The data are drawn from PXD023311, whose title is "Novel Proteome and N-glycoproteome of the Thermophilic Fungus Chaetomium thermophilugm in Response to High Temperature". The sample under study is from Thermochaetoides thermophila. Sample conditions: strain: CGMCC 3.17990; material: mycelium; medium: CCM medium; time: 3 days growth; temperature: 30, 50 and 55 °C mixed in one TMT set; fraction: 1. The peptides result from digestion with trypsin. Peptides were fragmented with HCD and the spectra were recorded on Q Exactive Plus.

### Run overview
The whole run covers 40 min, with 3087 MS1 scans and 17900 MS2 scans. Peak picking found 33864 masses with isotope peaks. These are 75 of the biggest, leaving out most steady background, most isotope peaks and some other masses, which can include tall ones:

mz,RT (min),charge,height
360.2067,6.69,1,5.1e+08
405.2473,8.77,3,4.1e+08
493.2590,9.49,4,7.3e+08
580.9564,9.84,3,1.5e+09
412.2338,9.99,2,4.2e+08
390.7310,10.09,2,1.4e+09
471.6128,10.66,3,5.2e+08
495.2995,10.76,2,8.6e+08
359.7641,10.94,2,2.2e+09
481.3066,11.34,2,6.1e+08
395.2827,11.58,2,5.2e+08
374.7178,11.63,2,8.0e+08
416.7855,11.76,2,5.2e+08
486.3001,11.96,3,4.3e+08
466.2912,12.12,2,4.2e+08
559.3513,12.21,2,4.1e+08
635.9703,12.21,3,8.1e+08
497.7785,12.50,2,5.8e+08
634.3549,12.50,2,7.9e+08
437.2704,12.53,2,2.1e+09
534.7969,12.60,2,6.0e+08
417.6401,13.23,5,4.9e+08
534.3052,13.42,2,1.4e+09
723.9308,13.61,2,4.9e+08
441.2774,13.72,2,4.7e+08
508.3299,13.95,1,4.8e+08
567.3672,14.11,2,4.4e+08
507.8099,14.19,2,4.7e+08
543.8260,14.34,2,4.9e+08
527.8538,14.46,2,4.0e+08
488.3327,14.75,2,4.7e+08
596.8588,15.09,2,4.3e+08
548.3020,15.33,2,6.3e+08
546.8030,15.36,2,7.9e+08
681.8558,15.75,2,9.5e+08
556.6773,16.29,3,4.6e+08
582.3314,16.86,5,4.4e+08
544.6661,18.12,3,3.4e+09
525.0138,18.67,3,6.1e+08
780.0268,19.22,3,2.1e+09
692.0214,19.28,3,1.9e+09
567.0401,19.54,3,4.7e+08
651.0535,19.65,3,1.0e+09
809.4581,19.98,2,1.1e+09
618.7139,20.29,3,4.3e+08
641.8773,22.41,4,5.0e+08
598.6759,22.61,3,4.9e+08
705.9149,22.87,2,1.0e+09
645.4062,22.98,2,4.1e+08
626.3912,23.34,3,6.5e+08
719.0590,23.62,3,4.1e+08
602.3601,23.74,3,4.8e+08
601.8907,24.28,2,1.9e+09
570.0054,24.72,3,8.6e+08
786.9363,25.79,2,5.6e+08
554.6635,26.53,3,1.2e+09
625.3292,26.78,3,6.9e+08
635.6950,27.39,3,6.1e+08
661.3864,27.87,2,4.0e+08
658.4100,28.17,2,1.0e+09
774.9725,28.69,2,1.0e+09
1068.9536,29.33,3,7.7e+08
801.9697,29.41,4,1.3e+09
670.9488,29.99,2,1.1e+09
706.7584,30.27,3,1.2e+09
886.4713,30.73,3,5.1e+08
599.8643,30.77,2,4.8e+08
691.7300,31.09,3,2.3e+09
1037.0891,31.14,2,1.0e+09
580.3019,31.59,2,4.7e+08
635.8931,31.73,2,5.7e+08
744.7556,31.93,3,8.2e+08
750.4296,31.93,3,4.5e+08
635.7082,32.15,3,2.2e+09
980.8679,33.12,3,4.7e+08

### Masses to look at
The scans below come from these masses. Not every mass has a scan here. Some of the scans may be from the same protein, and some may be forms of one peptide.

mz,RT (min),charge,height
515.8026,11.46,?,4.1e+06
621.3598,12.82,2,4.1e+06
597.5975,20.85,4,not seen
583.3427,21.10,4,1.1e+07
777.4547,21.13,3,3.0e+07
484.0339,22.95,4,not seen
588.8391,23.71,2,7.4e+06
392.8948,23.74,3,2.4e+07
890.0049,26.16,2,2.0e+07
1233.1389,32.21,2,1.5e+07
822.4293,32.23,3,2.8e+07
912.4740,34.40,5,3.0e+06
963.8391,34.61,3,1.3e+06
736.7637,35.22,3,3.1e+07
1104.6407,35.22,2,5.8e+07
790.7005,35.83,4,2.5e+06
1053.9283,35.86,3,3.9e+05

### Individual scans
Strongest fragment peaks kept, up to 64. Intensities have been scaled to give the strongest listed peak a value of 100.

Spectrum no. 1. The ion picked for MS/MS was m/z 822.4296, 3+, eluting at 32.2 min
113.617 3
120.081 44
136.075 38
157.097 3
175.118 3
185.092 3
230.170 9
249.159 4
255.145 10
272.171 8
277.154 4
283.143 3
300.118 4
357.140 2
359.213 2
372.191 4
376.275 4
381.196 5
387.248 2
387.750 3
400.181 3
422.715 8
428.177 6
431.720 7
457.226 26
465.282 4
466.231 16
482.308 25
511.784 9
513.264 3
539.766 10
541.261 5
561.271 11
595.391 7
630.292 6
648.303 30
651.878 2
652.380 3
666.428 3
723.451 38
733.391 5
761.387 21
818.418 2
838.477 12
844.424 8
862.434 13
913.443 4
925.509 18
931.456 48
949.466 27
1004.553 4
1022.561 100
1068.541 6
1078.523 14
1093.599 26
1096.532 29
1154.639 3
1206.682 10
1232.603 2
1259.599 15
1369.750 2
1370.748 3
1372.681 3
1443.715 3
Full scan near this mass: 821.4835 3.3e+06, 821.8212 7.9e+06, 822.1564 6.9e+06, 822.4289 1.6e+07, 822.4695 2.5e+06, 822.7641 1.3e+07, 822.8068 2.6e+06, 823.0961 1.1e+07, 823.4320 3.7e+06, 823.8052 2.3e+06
Likeliest peptide: [TMT6plex]-ESDSITSFYLAPSDGALPLPR - 99%
From: nitric oxide dioxygenase (CTHT_0019520, G0S336, Chaetomium thermophilum)
Labelled peaks:
y10	1022.561
b7-18	931.456
Imm-F	120.081
y7	723.451
Imm-Y	136.075
b4	648.303
b8	1096.532
b7	949.466
y11	1093.599
y4	482.308
b5	761.387
y9	925.509
b9	1259.599
b8-18	1078.523
b6	862.434
y8	838.477
b3	561.271
y12	1206.682
y2-17	255.145
whole tag	230.170
y10^2+	511.784
b6-18	844.424
y2	272.171
y5	595.391
b4-18	630.292
a8	1068.541
PSDGA internal	428.177
a5	733.391
PSDGAL internal	541.261
PSD internal	300.118
y4-17	465.282
y10-18	1004.553
YL-28 internal	249.159
YL internal	277.154
b10	1372.681
b11	1443.715
y1	175.118
PS internal	185.092
y13 13C	1370.748
PS-28 internal	157.097
y6	666.428
b1	359.213
PSDG internal	357.140
y13	1369.750

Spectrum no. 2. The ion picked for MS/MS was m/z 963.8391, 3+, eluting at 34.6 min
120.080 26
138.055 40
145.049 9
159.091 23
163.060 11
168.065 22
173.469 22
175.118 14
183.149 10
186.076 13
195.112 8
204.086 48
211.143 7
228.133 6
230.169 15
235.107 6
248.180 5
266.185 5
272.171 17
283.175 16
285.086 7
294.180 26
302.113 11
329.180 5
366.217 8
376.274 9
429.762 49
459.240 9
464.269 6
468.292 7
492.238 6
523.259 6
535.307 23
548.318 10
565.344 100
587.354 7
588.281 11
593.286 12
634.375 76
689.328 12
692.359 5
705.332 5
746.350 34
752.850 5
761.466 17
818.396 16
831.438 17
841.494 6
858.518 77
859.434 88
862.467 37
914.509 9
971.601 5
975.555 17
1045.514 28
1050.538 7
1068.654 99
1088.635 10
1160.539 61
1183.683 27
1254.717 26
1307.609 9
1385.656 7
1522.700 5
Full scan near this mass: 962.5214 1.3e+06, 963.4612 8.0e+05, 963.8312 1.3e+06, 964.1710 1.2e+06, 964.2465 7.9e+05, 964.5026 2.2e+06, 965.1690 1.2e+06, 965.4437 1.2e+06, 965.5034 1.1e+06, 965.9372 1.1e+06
Likeliest peptide: [TMT6plex]-NDETGLWDFTNLADPLPPVPPVPR - 99%
From: Pro-apoptotic serine protease NMA111 (CTHT_0039280, G0S3Y1, Chaetomium thermophilum)
Labelled peaks:
y5	565.344
y10	1068.654
b6	859.434
y8	858.518
b8	1160.539
y8^2+	429.762
b5	746.350
b7	1045.514
y11	1183.683
PPV internal	294.180
y12	1254.717
Imm-F	120.080
Imm-W	159.091
y2	272.171
y7	761.466
a6	831.438
y5^2+	283.175
whole tag	230.169
y1	175.118
b4	689.328
b3	588.281
WD internal	302.113
y5-17	548.318
PL-28 internal	183.149
b2	459.240
b9	1307.609
PP internal	195.112
PPVPPV internal	587.354
y4	468.292
PL internal	211.143
y8-17	841.494
NL internal	228.133
b11	1522.700
y9	971.601
TNL internal	329.180

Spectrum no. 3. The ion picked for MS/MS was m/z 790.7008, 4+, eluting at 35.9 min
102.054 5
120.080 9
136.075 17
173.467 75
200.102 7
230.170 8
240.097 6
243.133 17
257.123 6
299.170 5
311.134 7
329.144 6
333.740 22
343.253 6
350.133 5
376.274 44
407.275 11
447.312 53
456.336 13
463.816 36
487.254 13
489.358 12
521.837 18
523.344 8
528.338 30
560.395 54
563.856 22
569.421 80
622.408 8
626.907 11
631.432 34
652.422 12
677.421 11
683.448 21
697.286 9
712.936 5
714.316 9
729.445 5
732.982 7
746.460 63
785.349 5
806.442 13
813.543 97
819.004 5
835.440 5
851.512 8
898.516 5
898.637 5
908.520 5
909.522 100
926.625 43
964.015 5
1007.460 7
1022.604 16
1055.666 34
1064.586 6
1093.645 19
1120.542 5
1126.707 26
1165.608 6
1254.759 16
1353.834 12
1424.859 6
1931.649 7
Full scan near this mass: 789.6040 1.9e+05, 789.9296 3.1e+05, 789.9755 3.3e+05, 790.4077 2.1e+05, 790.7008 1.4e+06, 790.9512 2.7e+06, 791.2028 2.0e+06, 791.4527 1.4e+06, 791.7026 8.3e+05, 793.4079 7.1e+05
Likeliest peptide: [TMT6plex]-LLLPFLEAQVASGNQQQAIYN[Deamidated]ALAK[TMT6plex] - 99%
From: Clathrin heavy chain (CTHT_0072960, G0SHQ1, Chaetomium thermophilum)
Labelled peaks:
y6	909.522
b5	813.543
b3	569.421
y5	746.460
y3	560.395
y2	447.312
y1	376.274
b6	926.625
y4	631.432
b7	1055.666
b8	1126.707
y8	1093.645
Imm-Y	136.075
LE internal	243.133
y7	1022.604
b9	1254.759
b2	456.336
PFLE internal	487.254
b10	1353.834
Imm-F	120.080
whole tag	230.170
EAQ-18 internal	311.134
AQ internal	200.102
EAQ internal	329.144
b1	343.253
QQ internal	257.123
b11	1424.859
y20-17^2+	1165.608
YN[Deamidated]A internal	350.133
Imm-E	102.054
AQV internal	299.170

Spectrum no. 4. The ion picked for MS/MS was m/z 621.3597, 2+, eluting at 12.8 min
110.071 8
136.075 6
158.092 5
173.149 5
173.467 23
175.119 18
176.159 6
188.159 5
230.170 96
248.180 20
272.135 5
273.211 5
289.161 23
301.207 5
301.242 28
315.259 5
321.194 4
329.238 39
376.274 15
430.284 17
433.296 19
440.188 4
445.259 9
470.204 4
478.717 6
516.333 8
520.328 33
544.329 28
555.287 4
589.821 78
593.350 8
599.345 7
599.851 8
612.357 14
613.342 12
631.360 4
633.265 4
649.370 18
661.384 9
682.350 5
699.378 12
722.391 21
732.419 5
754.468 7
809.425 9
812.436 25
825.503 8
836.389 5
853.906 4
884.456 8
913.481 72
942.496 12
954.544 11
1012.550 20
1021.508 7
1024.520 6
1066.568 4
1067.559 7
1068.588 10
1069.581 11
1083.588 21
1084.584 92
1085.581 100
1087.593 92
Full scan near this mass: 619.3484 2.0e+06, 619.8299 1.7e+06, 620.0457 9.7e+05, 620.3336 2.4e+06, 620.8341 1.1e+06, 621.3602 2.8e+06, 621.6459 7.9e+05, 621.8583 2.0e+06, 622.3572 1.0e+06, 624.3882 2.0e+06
Likeliest peptide: [TMT6plex]-VTYESGK[TMT6plex] - 99%
From: Pro-apoptotic serine protease NMA111 (CTHT_0039280, G0S3Y1, Chaetomium thermophilum)
Labelled peaks:
whole tag	230.170
y6	913.481
b1	329.238
y3	520.328
a1	301.242
y5	812.436
b4	722.391
y2	433.296
y4	649.370
b2	430.284
y1	376.274
precursor-18^2+	612.357
b5	809.425
b3	593.350
Imm-Y	136.075
y4-18	631.360

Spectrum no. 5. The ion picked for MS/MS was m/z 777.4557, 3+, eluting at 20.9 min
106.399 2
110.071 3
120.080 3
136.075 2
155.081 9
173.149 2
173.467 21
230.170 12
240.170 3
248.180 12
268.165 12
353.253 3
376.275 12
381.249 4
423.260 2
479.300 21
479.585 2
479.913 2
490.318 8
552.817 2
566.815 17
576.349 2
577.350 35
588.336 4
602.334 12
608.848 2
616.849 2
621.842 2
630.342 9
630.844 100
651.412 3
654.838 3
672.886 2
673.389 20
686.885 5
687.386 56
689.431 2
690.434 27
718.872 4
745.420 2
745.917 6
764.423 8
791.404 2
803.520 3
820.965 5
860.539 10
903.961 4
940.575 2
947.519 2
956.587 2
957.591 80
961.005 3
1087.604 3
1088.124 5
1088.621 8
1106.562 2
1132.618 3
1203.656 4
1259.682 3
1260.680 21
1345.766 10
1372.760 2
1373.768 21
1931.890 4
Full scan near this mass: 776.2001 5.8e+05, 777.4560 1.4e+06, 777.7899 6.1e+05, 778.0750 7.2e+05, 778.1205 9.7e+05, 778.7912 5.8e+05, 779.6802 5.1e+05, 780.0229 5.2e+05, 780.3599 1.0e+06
Likeliest peptide: [TMT6plex]-K[TMT6plex]EEGTEAGIPGIISNK[TMT6plex] - 99%
From: nitric oxide dioxygenase (CTHT_0019520, G0S336, Chaetomium thermophilum)
Labelled peaks:
b8^2+	630.844
y7	957.591
b9^2+	687.386
y3	577.350
y4	690.434
b8	1260.680
b9	1373.768
y7^2+	479.300
b6^2+	566.815
GIP internal	268.165
whole tag	230.170
y1	376.275
b7^2+	602.334
a9	1345.766
y6	860.539
PG internal	155.081
y2	490.318
b11^2+	764.423
b12^2+	820.965
b7	1203.656
IPGI internal	381.249
y5	803.520
b6	1132.618
b8-18^2+	621.842
b3^2+	423.260

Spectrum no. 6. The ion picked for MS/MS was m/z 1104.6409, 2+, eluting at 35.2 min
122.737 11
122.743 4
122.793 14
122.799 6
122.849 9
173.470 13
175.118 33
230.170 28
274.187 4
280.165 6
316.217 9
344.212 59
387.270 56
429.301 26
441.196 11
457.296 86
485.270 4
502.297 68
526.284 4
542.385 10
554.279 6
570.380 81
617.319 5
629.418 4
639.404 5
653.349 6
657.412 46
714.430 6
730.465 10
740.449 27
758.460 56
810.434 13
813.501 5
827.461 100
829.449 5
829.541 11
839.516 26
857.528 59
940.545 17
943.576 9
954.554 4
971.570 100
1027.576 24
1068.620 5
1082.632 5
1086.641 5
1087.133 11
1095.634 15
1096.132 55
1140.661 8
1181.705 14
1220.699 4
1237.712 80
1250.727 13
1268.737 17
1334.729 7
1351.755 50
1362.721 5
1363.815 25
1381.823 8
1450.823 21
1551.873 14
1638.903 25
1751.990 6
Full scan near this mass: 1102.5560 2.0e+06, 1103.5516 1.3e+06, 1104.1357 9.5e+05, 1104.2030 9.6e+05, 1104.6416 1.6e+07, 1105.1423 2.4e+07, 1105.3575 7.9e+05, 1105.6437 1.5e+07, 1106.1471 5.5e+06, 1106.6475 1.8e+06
Likeliest peptide: [TMT6plex]-NLLSTVNPLSIPIDDLVR - 99%
From: Clathrin heavy chain (CTHT_0072960, G0SHQ1, Chaetomium thermophilum)
Labelled peaks:
y7	827.461
b7	971.570
b2	457.296
b3	570.380
y11	1237.712
y4	502.297
b1	344.212
b6	857.528
b5	758.460
y3	387.270
precursor-17^2+	1096.132
y12	1351.755
b4	657.412
y1	175.118
whole tag	230.170
b5-18	740.449
a2	429.301
b6-18	839.516
b11-18	1363.815
y15	1638.903
y9	1027.576
y13	1450.823
b10	1268.737
y8	940.545
precursor-18^2+	1095.634
b9	1181.705
y14	1551.873
b10-18	1250.727
y7-17	810.434
PIDD internal	441.196
a5	730.465
a3	542.385
a7	943.576
a1	316.217
y10	1140.661
b11	1381.823
y12-17	1334.729
PIDDL internal	554.279
y16	1751.990
PIDDLV internal	653.349
b8	1068.620
b4-18	639.404
y5	617.319
y2	274.187
a4	629.418
y4-17	485.270

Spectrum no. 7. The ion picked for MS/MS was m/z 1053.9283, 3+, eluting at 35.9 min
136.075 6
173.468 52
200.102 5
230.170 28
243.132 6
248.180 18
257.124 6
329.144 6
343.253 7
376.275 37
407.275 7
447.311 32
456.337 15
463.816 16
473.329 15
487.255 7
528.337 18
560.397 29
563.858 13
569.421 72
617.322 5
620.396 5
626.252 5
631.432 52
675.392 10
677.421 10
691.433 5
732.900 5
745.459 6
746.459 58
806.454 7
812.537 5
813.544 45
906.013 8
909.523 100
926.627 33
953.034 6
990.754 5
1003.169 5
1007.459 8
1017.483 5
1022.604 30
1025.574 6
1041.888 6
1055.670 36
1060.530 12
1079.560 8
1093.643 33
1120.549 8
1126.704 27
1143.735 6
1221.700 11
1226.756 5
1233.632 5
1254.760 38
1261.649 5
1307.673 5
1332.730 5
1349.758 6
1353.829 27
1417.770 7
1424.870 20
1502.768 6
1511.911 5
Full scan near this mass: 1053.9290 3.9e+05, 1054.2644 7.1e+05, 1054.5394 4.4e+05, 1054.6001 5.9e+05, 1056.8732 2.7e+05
The same neutral mass as scan 3, in a different charge state and at about the same time. The peaks in common include that scan's y1, y2, y3, y4, y5, y6, y7 and y8.
Likeliest peptide: [TMT6plex]-LLLPFLEAQVASGNQQQAIYN[Deamidated]ALAK[TMT6plex] - 99%
From: Clathrin heavy chain (CTHT_0072960, G0SHQ1, Chaetomium thermophilum)
Labelled peaks:
y6	909.523
b3	569.421
y5	746.459
y4	631.432
b5	813.544
b9	1254.760
y1	376.275
b7	1055.670
y8	1093.643
b6	926.627
y2	447.311
y7	1022.604
y3	560.397
whole tag	230.170
b8	1126.704
b10	1353.829
b11	1424.870
b2	456.337
y9	1221.700
b1	343.253
PFLE internal	487.255
y10	1349.758
LE internal	243.132
EAQ internal	329.144
Imm-Y	136.075
QQ internal	257.124
b12	1511.911
AQ internal	200.102
y10-17	1332.730

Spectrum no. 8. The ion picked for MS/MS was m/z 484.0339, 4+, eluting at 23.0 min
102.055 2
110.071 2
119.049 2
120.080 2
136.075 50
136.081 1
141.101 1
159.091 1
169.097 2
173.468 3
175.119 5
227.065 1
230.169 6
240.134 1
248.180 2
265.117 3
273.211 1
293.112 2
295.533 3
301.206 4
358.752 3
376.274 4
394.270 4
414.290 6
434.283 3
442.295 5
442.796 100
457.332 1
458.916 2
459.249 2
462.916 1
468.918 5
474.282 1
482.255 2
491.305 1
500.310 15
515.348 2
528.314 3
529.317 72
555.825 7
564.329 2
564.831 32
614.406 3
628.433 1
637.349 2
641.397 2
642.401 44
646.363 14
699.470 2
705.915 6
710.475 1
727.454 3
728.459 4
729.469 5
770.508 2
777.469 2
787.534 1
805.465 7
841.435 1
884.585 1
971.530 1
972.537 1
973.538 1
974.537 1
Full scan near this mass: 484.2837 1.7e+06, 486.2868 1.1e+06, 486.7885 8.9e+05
Likeliest peptide: [TMT6plex]-ALDLYEDPAAIK[TMT6plex]R - 99%
From: Clathrin heavy chain (CTHT_0072960, G0SHQ1, Chaetomium thermophilum)
Labelled peaks:
y6^2+	442.796
b3	529.317
Imm-Y	136.075
b4	642.401
y8^2+	564.831
y7^2+	500.310
y9^2+	646.363
b5	805.465
y8-18^2+	555.825
b2	414.290
whole tag	230.169
y1	175.119
b1	301.206
y5^2+	394.270
a4	614.406
y6^3+	295.533
YE-28 internal	265.117
y6-17^2+	434.283
y4^2+	358.752
y4-17	699.470
YE internal	293.112
y2-17	515.348
a5	777.469
PA internal	169.097
y5-17	770.508
Imm-E	102.055
y6	884.585
PAA internal	240.134
y3-17	628.433
PA-28 internal	141.101
PAAIK[TMT6plex] internal	710.475
a1	273.211
y5	787.534
y7-18^2+	491.305

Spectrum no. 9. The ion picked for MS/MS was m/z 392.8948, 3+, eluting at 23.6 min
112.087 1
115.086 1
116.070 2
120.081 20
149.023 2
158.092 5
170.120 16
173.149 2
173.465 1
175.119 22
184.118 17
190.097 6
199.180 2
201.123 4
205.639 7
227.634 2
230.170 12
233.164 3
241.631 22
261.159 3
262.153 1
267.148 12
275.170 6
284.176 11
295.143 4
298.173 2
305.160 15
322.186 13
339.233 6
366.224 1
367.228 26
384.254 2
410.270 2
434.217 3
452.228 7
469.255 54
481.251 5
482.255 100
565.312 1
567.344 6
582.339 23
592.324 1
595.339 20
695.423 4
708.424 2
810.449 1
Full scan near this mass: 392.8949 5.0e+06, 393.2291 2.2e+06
Likeliest peptide: [TMT6plex]-HDLIFFR - 70% or [TMT6plex]-HDLLFFR - 25%
The sequence fits with Ile and with Leu.
From: Clathrin heavy chain (CTHT_0072960, G0SHQ1, Chaetomium thermophilum)
Labelled peaks (first sequence):
b2	482.255
y3	469.255
b1	367.228
y4	582.339
y1	175.119
b2^2+	241.631
Imm-F	120.081
b3	595.339
b1^2+	184.118
y2-17	305.160
y2	322.186
FF-28 internal	267.148
whole tag	230.170
y3-17	452.228
a3	567.344
a1	339.233
y1-17	158.092
y5	695.423
FF internal	295.143
IF-28 internal	233.164
IF internal	261.159
b3^2+	298.173
b4	708.424
Imm-R-17	112.087
y6	810.449
y4-17	565.312

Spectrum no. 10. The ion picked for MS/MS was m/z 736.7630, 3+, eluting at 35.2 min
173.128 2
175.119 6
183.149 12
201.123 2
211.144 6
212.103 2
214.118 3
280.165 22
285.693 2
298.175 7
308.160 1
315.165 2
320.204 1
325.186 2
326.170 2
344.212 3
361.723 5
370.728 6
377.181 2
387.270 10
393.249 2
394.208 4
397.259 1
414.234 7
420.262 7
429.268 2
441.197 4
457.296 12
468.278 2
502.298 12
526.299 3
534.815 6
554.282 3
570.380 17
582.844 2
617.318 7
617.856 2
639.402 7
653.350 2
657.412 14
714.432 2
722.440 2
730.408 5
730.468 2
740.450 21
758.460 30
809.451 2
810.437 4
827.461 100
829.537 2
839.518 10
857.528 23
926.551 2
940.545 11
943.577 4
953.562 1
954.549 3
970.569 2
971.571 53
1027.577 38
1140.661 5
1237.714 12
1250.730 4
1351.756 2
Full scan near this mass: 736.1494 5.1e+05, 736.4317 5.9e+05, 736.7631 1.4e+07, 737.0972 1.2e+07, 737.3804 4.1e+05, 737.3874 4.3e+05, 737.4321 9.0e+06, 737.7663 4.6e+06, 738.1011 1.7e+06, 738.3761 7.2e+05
Same neutral mass as scan 6, in a different charge state and at about the same time. The peaks in common include that scan's y4, y5, y7, y8, y9, y10, y11 and y12.
Likeliest peptide: [TMT6plex]-NLLSTVNPLSIPIDDLVR - 99%
From: Clathrin heavy chain (CTHT_0072960, G0SHQ1, Chaetomium thermophilum)
Labelled peaks:
y7	827.461
b7	971.571
y9	1027.577
b5	758.460
b6	857.528
PLS-18 internal	280.165
b5-18	740.450
b3	570.380
b4	657.412
PL-28 internal	183.149
y4	502.298
b2	457.296
y11	1237.714
y8	940.545
y3	387.270
b6-18	839.518
PLS internal	298.175
y5	617.318
b4-18	639.402
y7^2+	414.234
y1	175.119
PL internal	211.144
y6	730.408
y10	1140.661
PIDD internal	441.197
b10-18	1250.730
a7	943.577
y7-17	810.437
VN internal	214.118
b1	344.212
PIDDL internal	554.282
b7-17	954.549
LS internal	201.123
a5	730.468
y12	1351.756
a6	829.537
NPL internal	325.186
PID internal	326.170
LS-28 internal	173.128
TVN internal	315.165
PIDDLV internal	653.350
y7-18	809.451
NP internal	212.103
b7-18	953.562

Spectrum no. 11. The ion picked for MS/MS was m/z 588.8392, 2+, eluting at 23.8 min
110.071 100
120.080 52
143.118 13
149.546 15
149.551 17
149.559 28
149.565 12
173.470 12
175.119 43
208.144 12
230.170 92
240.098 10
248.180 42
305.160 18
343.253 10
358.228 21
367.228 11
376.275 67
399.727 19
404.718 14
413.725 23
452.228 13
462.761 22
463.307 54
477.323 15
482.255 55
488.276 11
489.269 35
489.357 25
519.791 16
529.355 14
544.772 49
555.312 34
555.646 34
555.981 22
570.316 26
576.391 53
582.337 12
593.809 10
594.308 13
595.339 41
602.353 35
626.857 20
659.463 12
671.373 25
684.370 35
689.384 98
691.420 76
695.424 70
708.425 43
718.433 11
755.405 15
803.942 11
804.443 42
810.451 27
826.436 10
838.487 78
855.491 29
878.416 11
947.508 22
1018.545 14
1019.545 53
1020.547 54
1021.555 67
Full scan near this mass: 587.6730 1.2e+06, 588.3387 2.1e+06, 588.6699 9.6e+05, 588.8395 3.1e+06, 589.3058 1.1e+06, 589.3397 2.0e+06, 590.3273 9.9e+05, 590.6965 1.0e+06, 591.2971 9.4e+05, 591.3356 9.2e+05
Likeliest peptide: [TMT6plex]-HDLIFFR - 70% or [TMT6plex]-HDLLFFR - 25%
The sequence fits with Ile and with Leu.
From: Clathrin heavy chain (CTHT_0072960, G0SHQ1, Chaetomium thermophilum)
Labelled peaks (first sequence):
Imm-H	110.071
whole tag	230.170
y5	695.424
b2	482.255
Imm-F	120.080
y1	175.119
b4	708.425
b3	595.339
DLIF internal	489.269
b5	855.491
y6	810.451
y2-17	305.160
y3-17	452.228
y4	582.337
b1	367.228

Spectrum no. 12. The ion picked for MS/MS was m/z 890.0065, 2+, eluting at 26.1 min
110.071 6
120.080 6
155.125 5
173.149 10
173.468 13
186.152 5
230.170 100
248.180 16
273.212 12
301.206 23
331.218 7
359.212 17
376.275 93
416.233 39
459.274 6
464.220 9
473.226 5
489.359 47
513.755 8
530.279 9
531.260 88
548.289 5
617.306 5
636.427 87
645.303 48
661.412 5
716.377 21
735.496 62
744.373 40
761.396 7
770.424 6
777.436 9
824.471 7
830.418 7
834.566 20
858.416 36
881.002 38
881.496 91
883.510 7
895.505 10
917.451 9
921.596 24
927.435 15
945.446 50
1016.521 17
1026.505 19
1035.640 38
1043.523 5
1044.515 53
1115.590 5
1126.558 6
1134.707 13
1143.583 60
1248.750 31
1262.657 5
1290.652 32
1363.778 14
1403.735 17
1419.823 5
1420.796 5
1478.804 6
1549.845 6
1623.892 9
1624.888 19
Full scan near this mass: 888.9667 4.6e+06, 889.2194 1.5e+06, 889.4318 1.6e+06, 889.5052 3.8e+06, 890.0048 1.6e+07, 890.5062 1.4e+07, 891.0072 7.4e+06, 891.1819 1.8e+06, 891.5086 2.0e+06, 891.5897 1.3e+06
Likeliest peptide: [TMT6plex]-AN[Deamidated]DNVNSVVFLK[TMT6plex] - 99%
From: nitric oxide dioxygenase (CTHT_0019520, G0S336, Chaetomium thermophilum)
Labelled peaks:
whole tag	230.170
y1	376.275
precursor-17^2+	881.496
b3	531.260
y3	636.427
y4	735.496
b9	1143.583
b8	1044.515
b7	945.446
b4	645.303
y2	489.359
b5	744.373
b2	416.233
y7	1035.640
precursor-18^2+	881.002
b6	858.416
b10	1290.652
y9	1248.750
y6	921.596
b1	301.206
a5	716.377
y5	834.566
b8-18	1026.505
a8	1016.521
b11	1403.735
b7-18	927.435
y10	1363.778
y8	1134.707
a1	273.212
a7	917.451
a6	830.418
b9-17	1126.558
y11	1478.804
Imm-F	120.080
a10	1262.657
a4	617.306
a9	1115.590

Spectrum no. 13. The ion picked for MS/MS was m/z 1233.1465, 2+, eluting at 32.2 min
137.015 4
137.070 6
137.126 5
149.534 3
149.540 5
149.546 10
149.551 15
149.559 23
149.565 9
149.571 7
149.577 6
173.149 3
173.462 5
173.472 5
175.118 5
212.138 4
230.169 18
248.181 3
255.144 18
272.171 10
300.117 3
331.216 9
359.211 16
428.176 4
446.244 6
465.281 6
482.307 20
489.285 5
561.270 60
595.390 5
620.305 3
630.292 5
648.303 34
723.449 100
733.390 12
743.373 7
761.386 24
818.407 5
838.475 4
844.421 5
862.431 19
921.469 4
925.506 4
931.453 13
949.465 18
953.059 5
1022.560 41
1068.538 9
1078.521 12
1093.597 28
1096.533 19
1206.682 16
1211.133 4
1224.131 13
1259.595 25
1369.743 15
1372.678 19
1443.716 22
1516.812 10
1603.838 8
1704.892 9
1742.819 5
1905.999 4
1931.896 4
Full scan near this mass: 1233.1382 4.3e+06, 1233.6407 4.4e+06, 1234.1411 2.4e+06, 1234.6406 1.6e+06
The same neutral mass as scan 1, at another charge and at about the same time. Recurring here: scan 1's y5, y7, y8, y9, y10, y11, y12 and y13.
Likeliest peptide: [TMT6plex]-ESDSITSFYLAPSDGALPLPR - 90%
From: nitric oxide dioxygenase (CTHT_0019520, G0S336, Chaetomium thermophilum)
Labelled peaks:
y7	723.449
b3	561.270
y10	1022.560
b4	648.303
y11	1093.597
b9	1259.595
b5	761.386
b11	1443.716
y4	482.307
b6	862.431
b10	1372.678
b8	1096.533
whole tag	230.169
y2-17	255.144
b7	949.465
y12	1206.682
b1	359.211
y13	1369.743
precursor-18^2+	1224.131
b7-18	931.453
a5	733.390
b8-18	1078.521
y14	1516.812
y2	272.171
y16	1704.892
a8	1068.538
a1	331.216
y15	1603.838
b5-18	743.373
b2	446.244
y4-17	465.281
y5	595.390
b6-18	844.421
y1	175.118
b4-18	630.292
b14	1742.819
y8	838.475
y9	925.506
a7	921.469
PSDGA internal	428.176
a4	620.305
PSD internal	300.117

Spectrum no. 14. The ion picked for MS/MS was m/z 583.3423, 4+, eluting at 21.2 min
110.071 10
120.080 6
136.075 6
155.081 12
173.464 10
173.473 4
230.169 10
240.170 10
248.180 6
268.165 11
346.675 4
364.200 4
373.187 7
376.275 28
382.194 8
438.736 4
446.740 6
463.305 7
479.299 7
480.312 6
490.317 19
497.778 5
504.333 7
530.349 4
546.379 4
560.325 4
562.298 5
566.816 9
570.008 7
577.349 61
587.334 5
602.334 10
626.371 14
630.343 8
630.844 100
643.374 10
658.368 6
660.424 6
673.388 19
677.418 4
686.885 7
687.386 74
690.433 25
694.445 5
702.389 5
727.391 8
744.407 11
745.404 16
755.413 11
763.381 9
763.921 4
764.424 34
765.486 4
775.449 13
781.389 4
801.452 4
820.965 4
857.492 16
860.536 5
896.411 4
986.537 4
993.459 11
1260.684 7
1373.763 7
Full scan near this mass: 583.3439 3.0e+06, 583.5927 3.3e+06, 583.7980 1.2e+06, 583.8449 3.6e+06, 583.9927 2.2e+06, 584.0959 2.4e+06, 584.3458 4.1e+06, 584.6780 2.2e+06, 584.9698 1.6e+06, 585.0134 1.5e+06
Same neutral mass as scan 5, in a different charge state and at about the same time. The peaks in common include that scan's b11^2+, b12^2+, y1, y2, y3, y4, y6 and y7^2+.
Likeliest peptide: [TMT6plex]-K[TMT6plex]EEGTEAGIPGIISNK[TMT6plex] - 99%
From: nitric oxide dioxygenase (CTHT_0019520, G0S336, Chaetomium thermophilum)
Labelled peaks:
b8^2+	630.844
b9^2+	687.386
y3	577.349
b11^2+	764.424
y1	376.275
y4	690.433
y2	490.317
PG internal	155.081
b11-18^2+	755.413
GIP internal	268.165
b7^2+	602.334
whole tag	230.169
b6^2+	566.816
y7^2+	479.299
b8	1260.684
b9	1373.763
y6	860.536
b12^2+	820.965
y3-17	560.325

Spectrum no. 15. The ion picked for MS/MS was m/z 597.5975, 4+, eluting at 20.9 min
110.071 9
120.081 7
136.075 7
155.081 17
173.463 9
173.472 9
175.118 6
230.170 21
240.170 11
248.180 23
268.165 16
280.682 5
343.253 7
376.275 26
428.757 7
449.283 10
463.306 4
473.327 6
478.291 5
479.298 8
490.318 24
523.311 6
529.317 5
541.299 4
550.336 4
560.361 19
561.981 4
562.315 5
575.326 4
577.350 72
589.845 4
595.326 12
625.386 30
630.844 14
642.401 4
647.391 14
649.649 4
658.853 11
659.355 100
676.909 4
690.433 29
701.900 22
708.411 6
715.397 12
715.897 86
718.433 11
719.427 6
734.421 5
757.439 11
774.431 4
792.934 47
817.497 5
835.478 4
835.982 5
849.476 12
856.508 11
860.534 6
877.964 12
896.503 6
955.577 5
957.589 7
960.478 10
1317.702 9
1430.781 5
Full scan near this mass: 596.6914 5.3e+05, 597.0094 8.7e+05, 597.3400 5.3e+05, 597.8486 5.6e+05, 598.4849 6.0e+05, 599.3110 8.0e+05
Likeliest peptide: [TMT6plex]-K[TMT6plex]EE[Carbamidomethyl]GTEAGIPGIISNK[TMT6plex] - 25% or [TMT6plex]-K[TMT6plex]E[Carbamidomethyl]EGTEAGIPGIISNK[TMT6plex] - 25% or [TMT6plex]-K[TMT6plex]EEGTE[Carbamidomethyl]AGIPGIISNK[TMT6plex] - 25%
The site of the modification is ambiguous.
From: nitric oxide dioxygenase (CTHT_0019520, G0S336, Chaetomium thermophilum), if the peptide is right
Labelled peaks (first sequence):
b8^2+	659.355
b9^2+	715.897
y3	577.350
b11^2+	792.934
y4	690.433
y1	376.275
y2	490.318
whole tag	230.170
PG internal	155.081
GIP internal	268.165
b7^2+	630.844
b12^2+	849.476
b6^2+	595.326
b8	1317.702
y7^2+	479.298
y7	957.589
y6	860.534
y13-18^2+	734.421
b9	1430.781

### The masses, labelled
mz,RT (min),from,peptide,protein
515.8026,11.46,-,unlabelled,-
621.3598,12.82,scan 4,[TMT6plex]-VTYESGK[TMT6plex],Pro-apoptotic serine protease NMA111 (G0S3Y1)
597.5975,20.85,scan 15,[TMT6plex]-K[TMT6plex]EE[Carbamidomethyl]GTEAGIPGIISNK[TMT6plex] (only a guess),"nitric oxide dioxygenase (G0S336), if the peptide is right"
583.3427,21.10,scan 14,[TMT6plex]-K[TMT6plex]EEGTEAGIPGIISNK[TMT6plex],nitric oxide dioxygenase (G0S336)
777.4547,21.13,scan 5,[TMT6plex]-K[TMT6plex]EEGTEAGIPGIISNK[TMT6plex],nitric oxide dioxygenase (G0S336)
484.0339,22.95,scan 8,[TMT6plex]-ALDLYEDPAAIK[TMT6plex]R,Clathrin heavy chain (G0SHQ1)
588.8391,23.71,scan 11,[TMT6plex]-HDLIFFR (I or L uncertain),Clathrin heavy chain (G0SHQ1)
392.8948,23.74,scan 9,[TMT6plex]-HDLIFFR (I or L uncertain),Clathrin heavy chain (G0SHQ1)
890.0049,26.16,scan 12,[TMT6plex]-AN[Deamidated]DNVNSVVFLK[TMT6plex],nitric oxide dioxygenase (G0S336)
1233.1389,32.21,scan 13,[TMT6plex]-ESDSITSFYLAPSDGALPLPR,nitric oxide dioxygenase (G0S336)
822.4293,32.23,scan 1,[TMT6plex]-ESDSITSFYLAPSDGALPLPR,nitric oxide dioxygenase (G0S336)
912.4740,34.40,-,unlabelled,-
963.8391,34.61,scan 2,[TMT6plex]-NDETGLWDFTNLADPLPPVPPVPR,Pro-apoptotic serine protease NMA111 (G0S3Y1)
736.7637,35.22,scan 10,[TMT6plex]-NLLSTVNPLSIPIDDLVR,Clathrin heavy chain (G0SHQ1)
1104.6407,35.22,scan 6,[TMT6plex]-NLLSTVNPLSIPIDDLVR,Clathrin heavy chain (G0SHQ1)
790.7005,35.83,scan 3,[TMT6plex]-LLLPFLEAQVASGNQQQAIYN[Deamidated]ALAK[TMT6plex],Clathrin heavy chain (G0SHQ1)
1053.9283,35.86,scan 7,[TMT6plex]-LLLPFLEAQVASGNQQQAIYN[Deamidated]ALAK[TMT6plex],Clathrin heavy chain (G0SHQ1)

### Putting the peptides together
- Scans 1, 5, 12, 13 and 14: 3 peptides of nitric oxide dioxygenase (CTHT_0019520, G0S336, Chaetomium thermophilum). These scans cover residues 166-186, 229-244 and 332-343 of its 421 residues. Scan 15 may belong here too.
- Scans 2 and 4: 2 peptides of Pro-apoptotic serine protease NMA111 (CTHT_0039280, G0S3Y1, Chaetomium thermophilum). These scans cover residues 511-534 and 998-1004 of its 1033 residues.
- Scans 3, 6, 7, 8, 9, 10 and 11: 4 peptides of Clathrin heavy chain (CTHT_0072960, G0SHQ1, Chaetomium thermophilum). These scans cover residues 630-642, 838-855, 865-889 and 1510-1516 of its 1682 residues.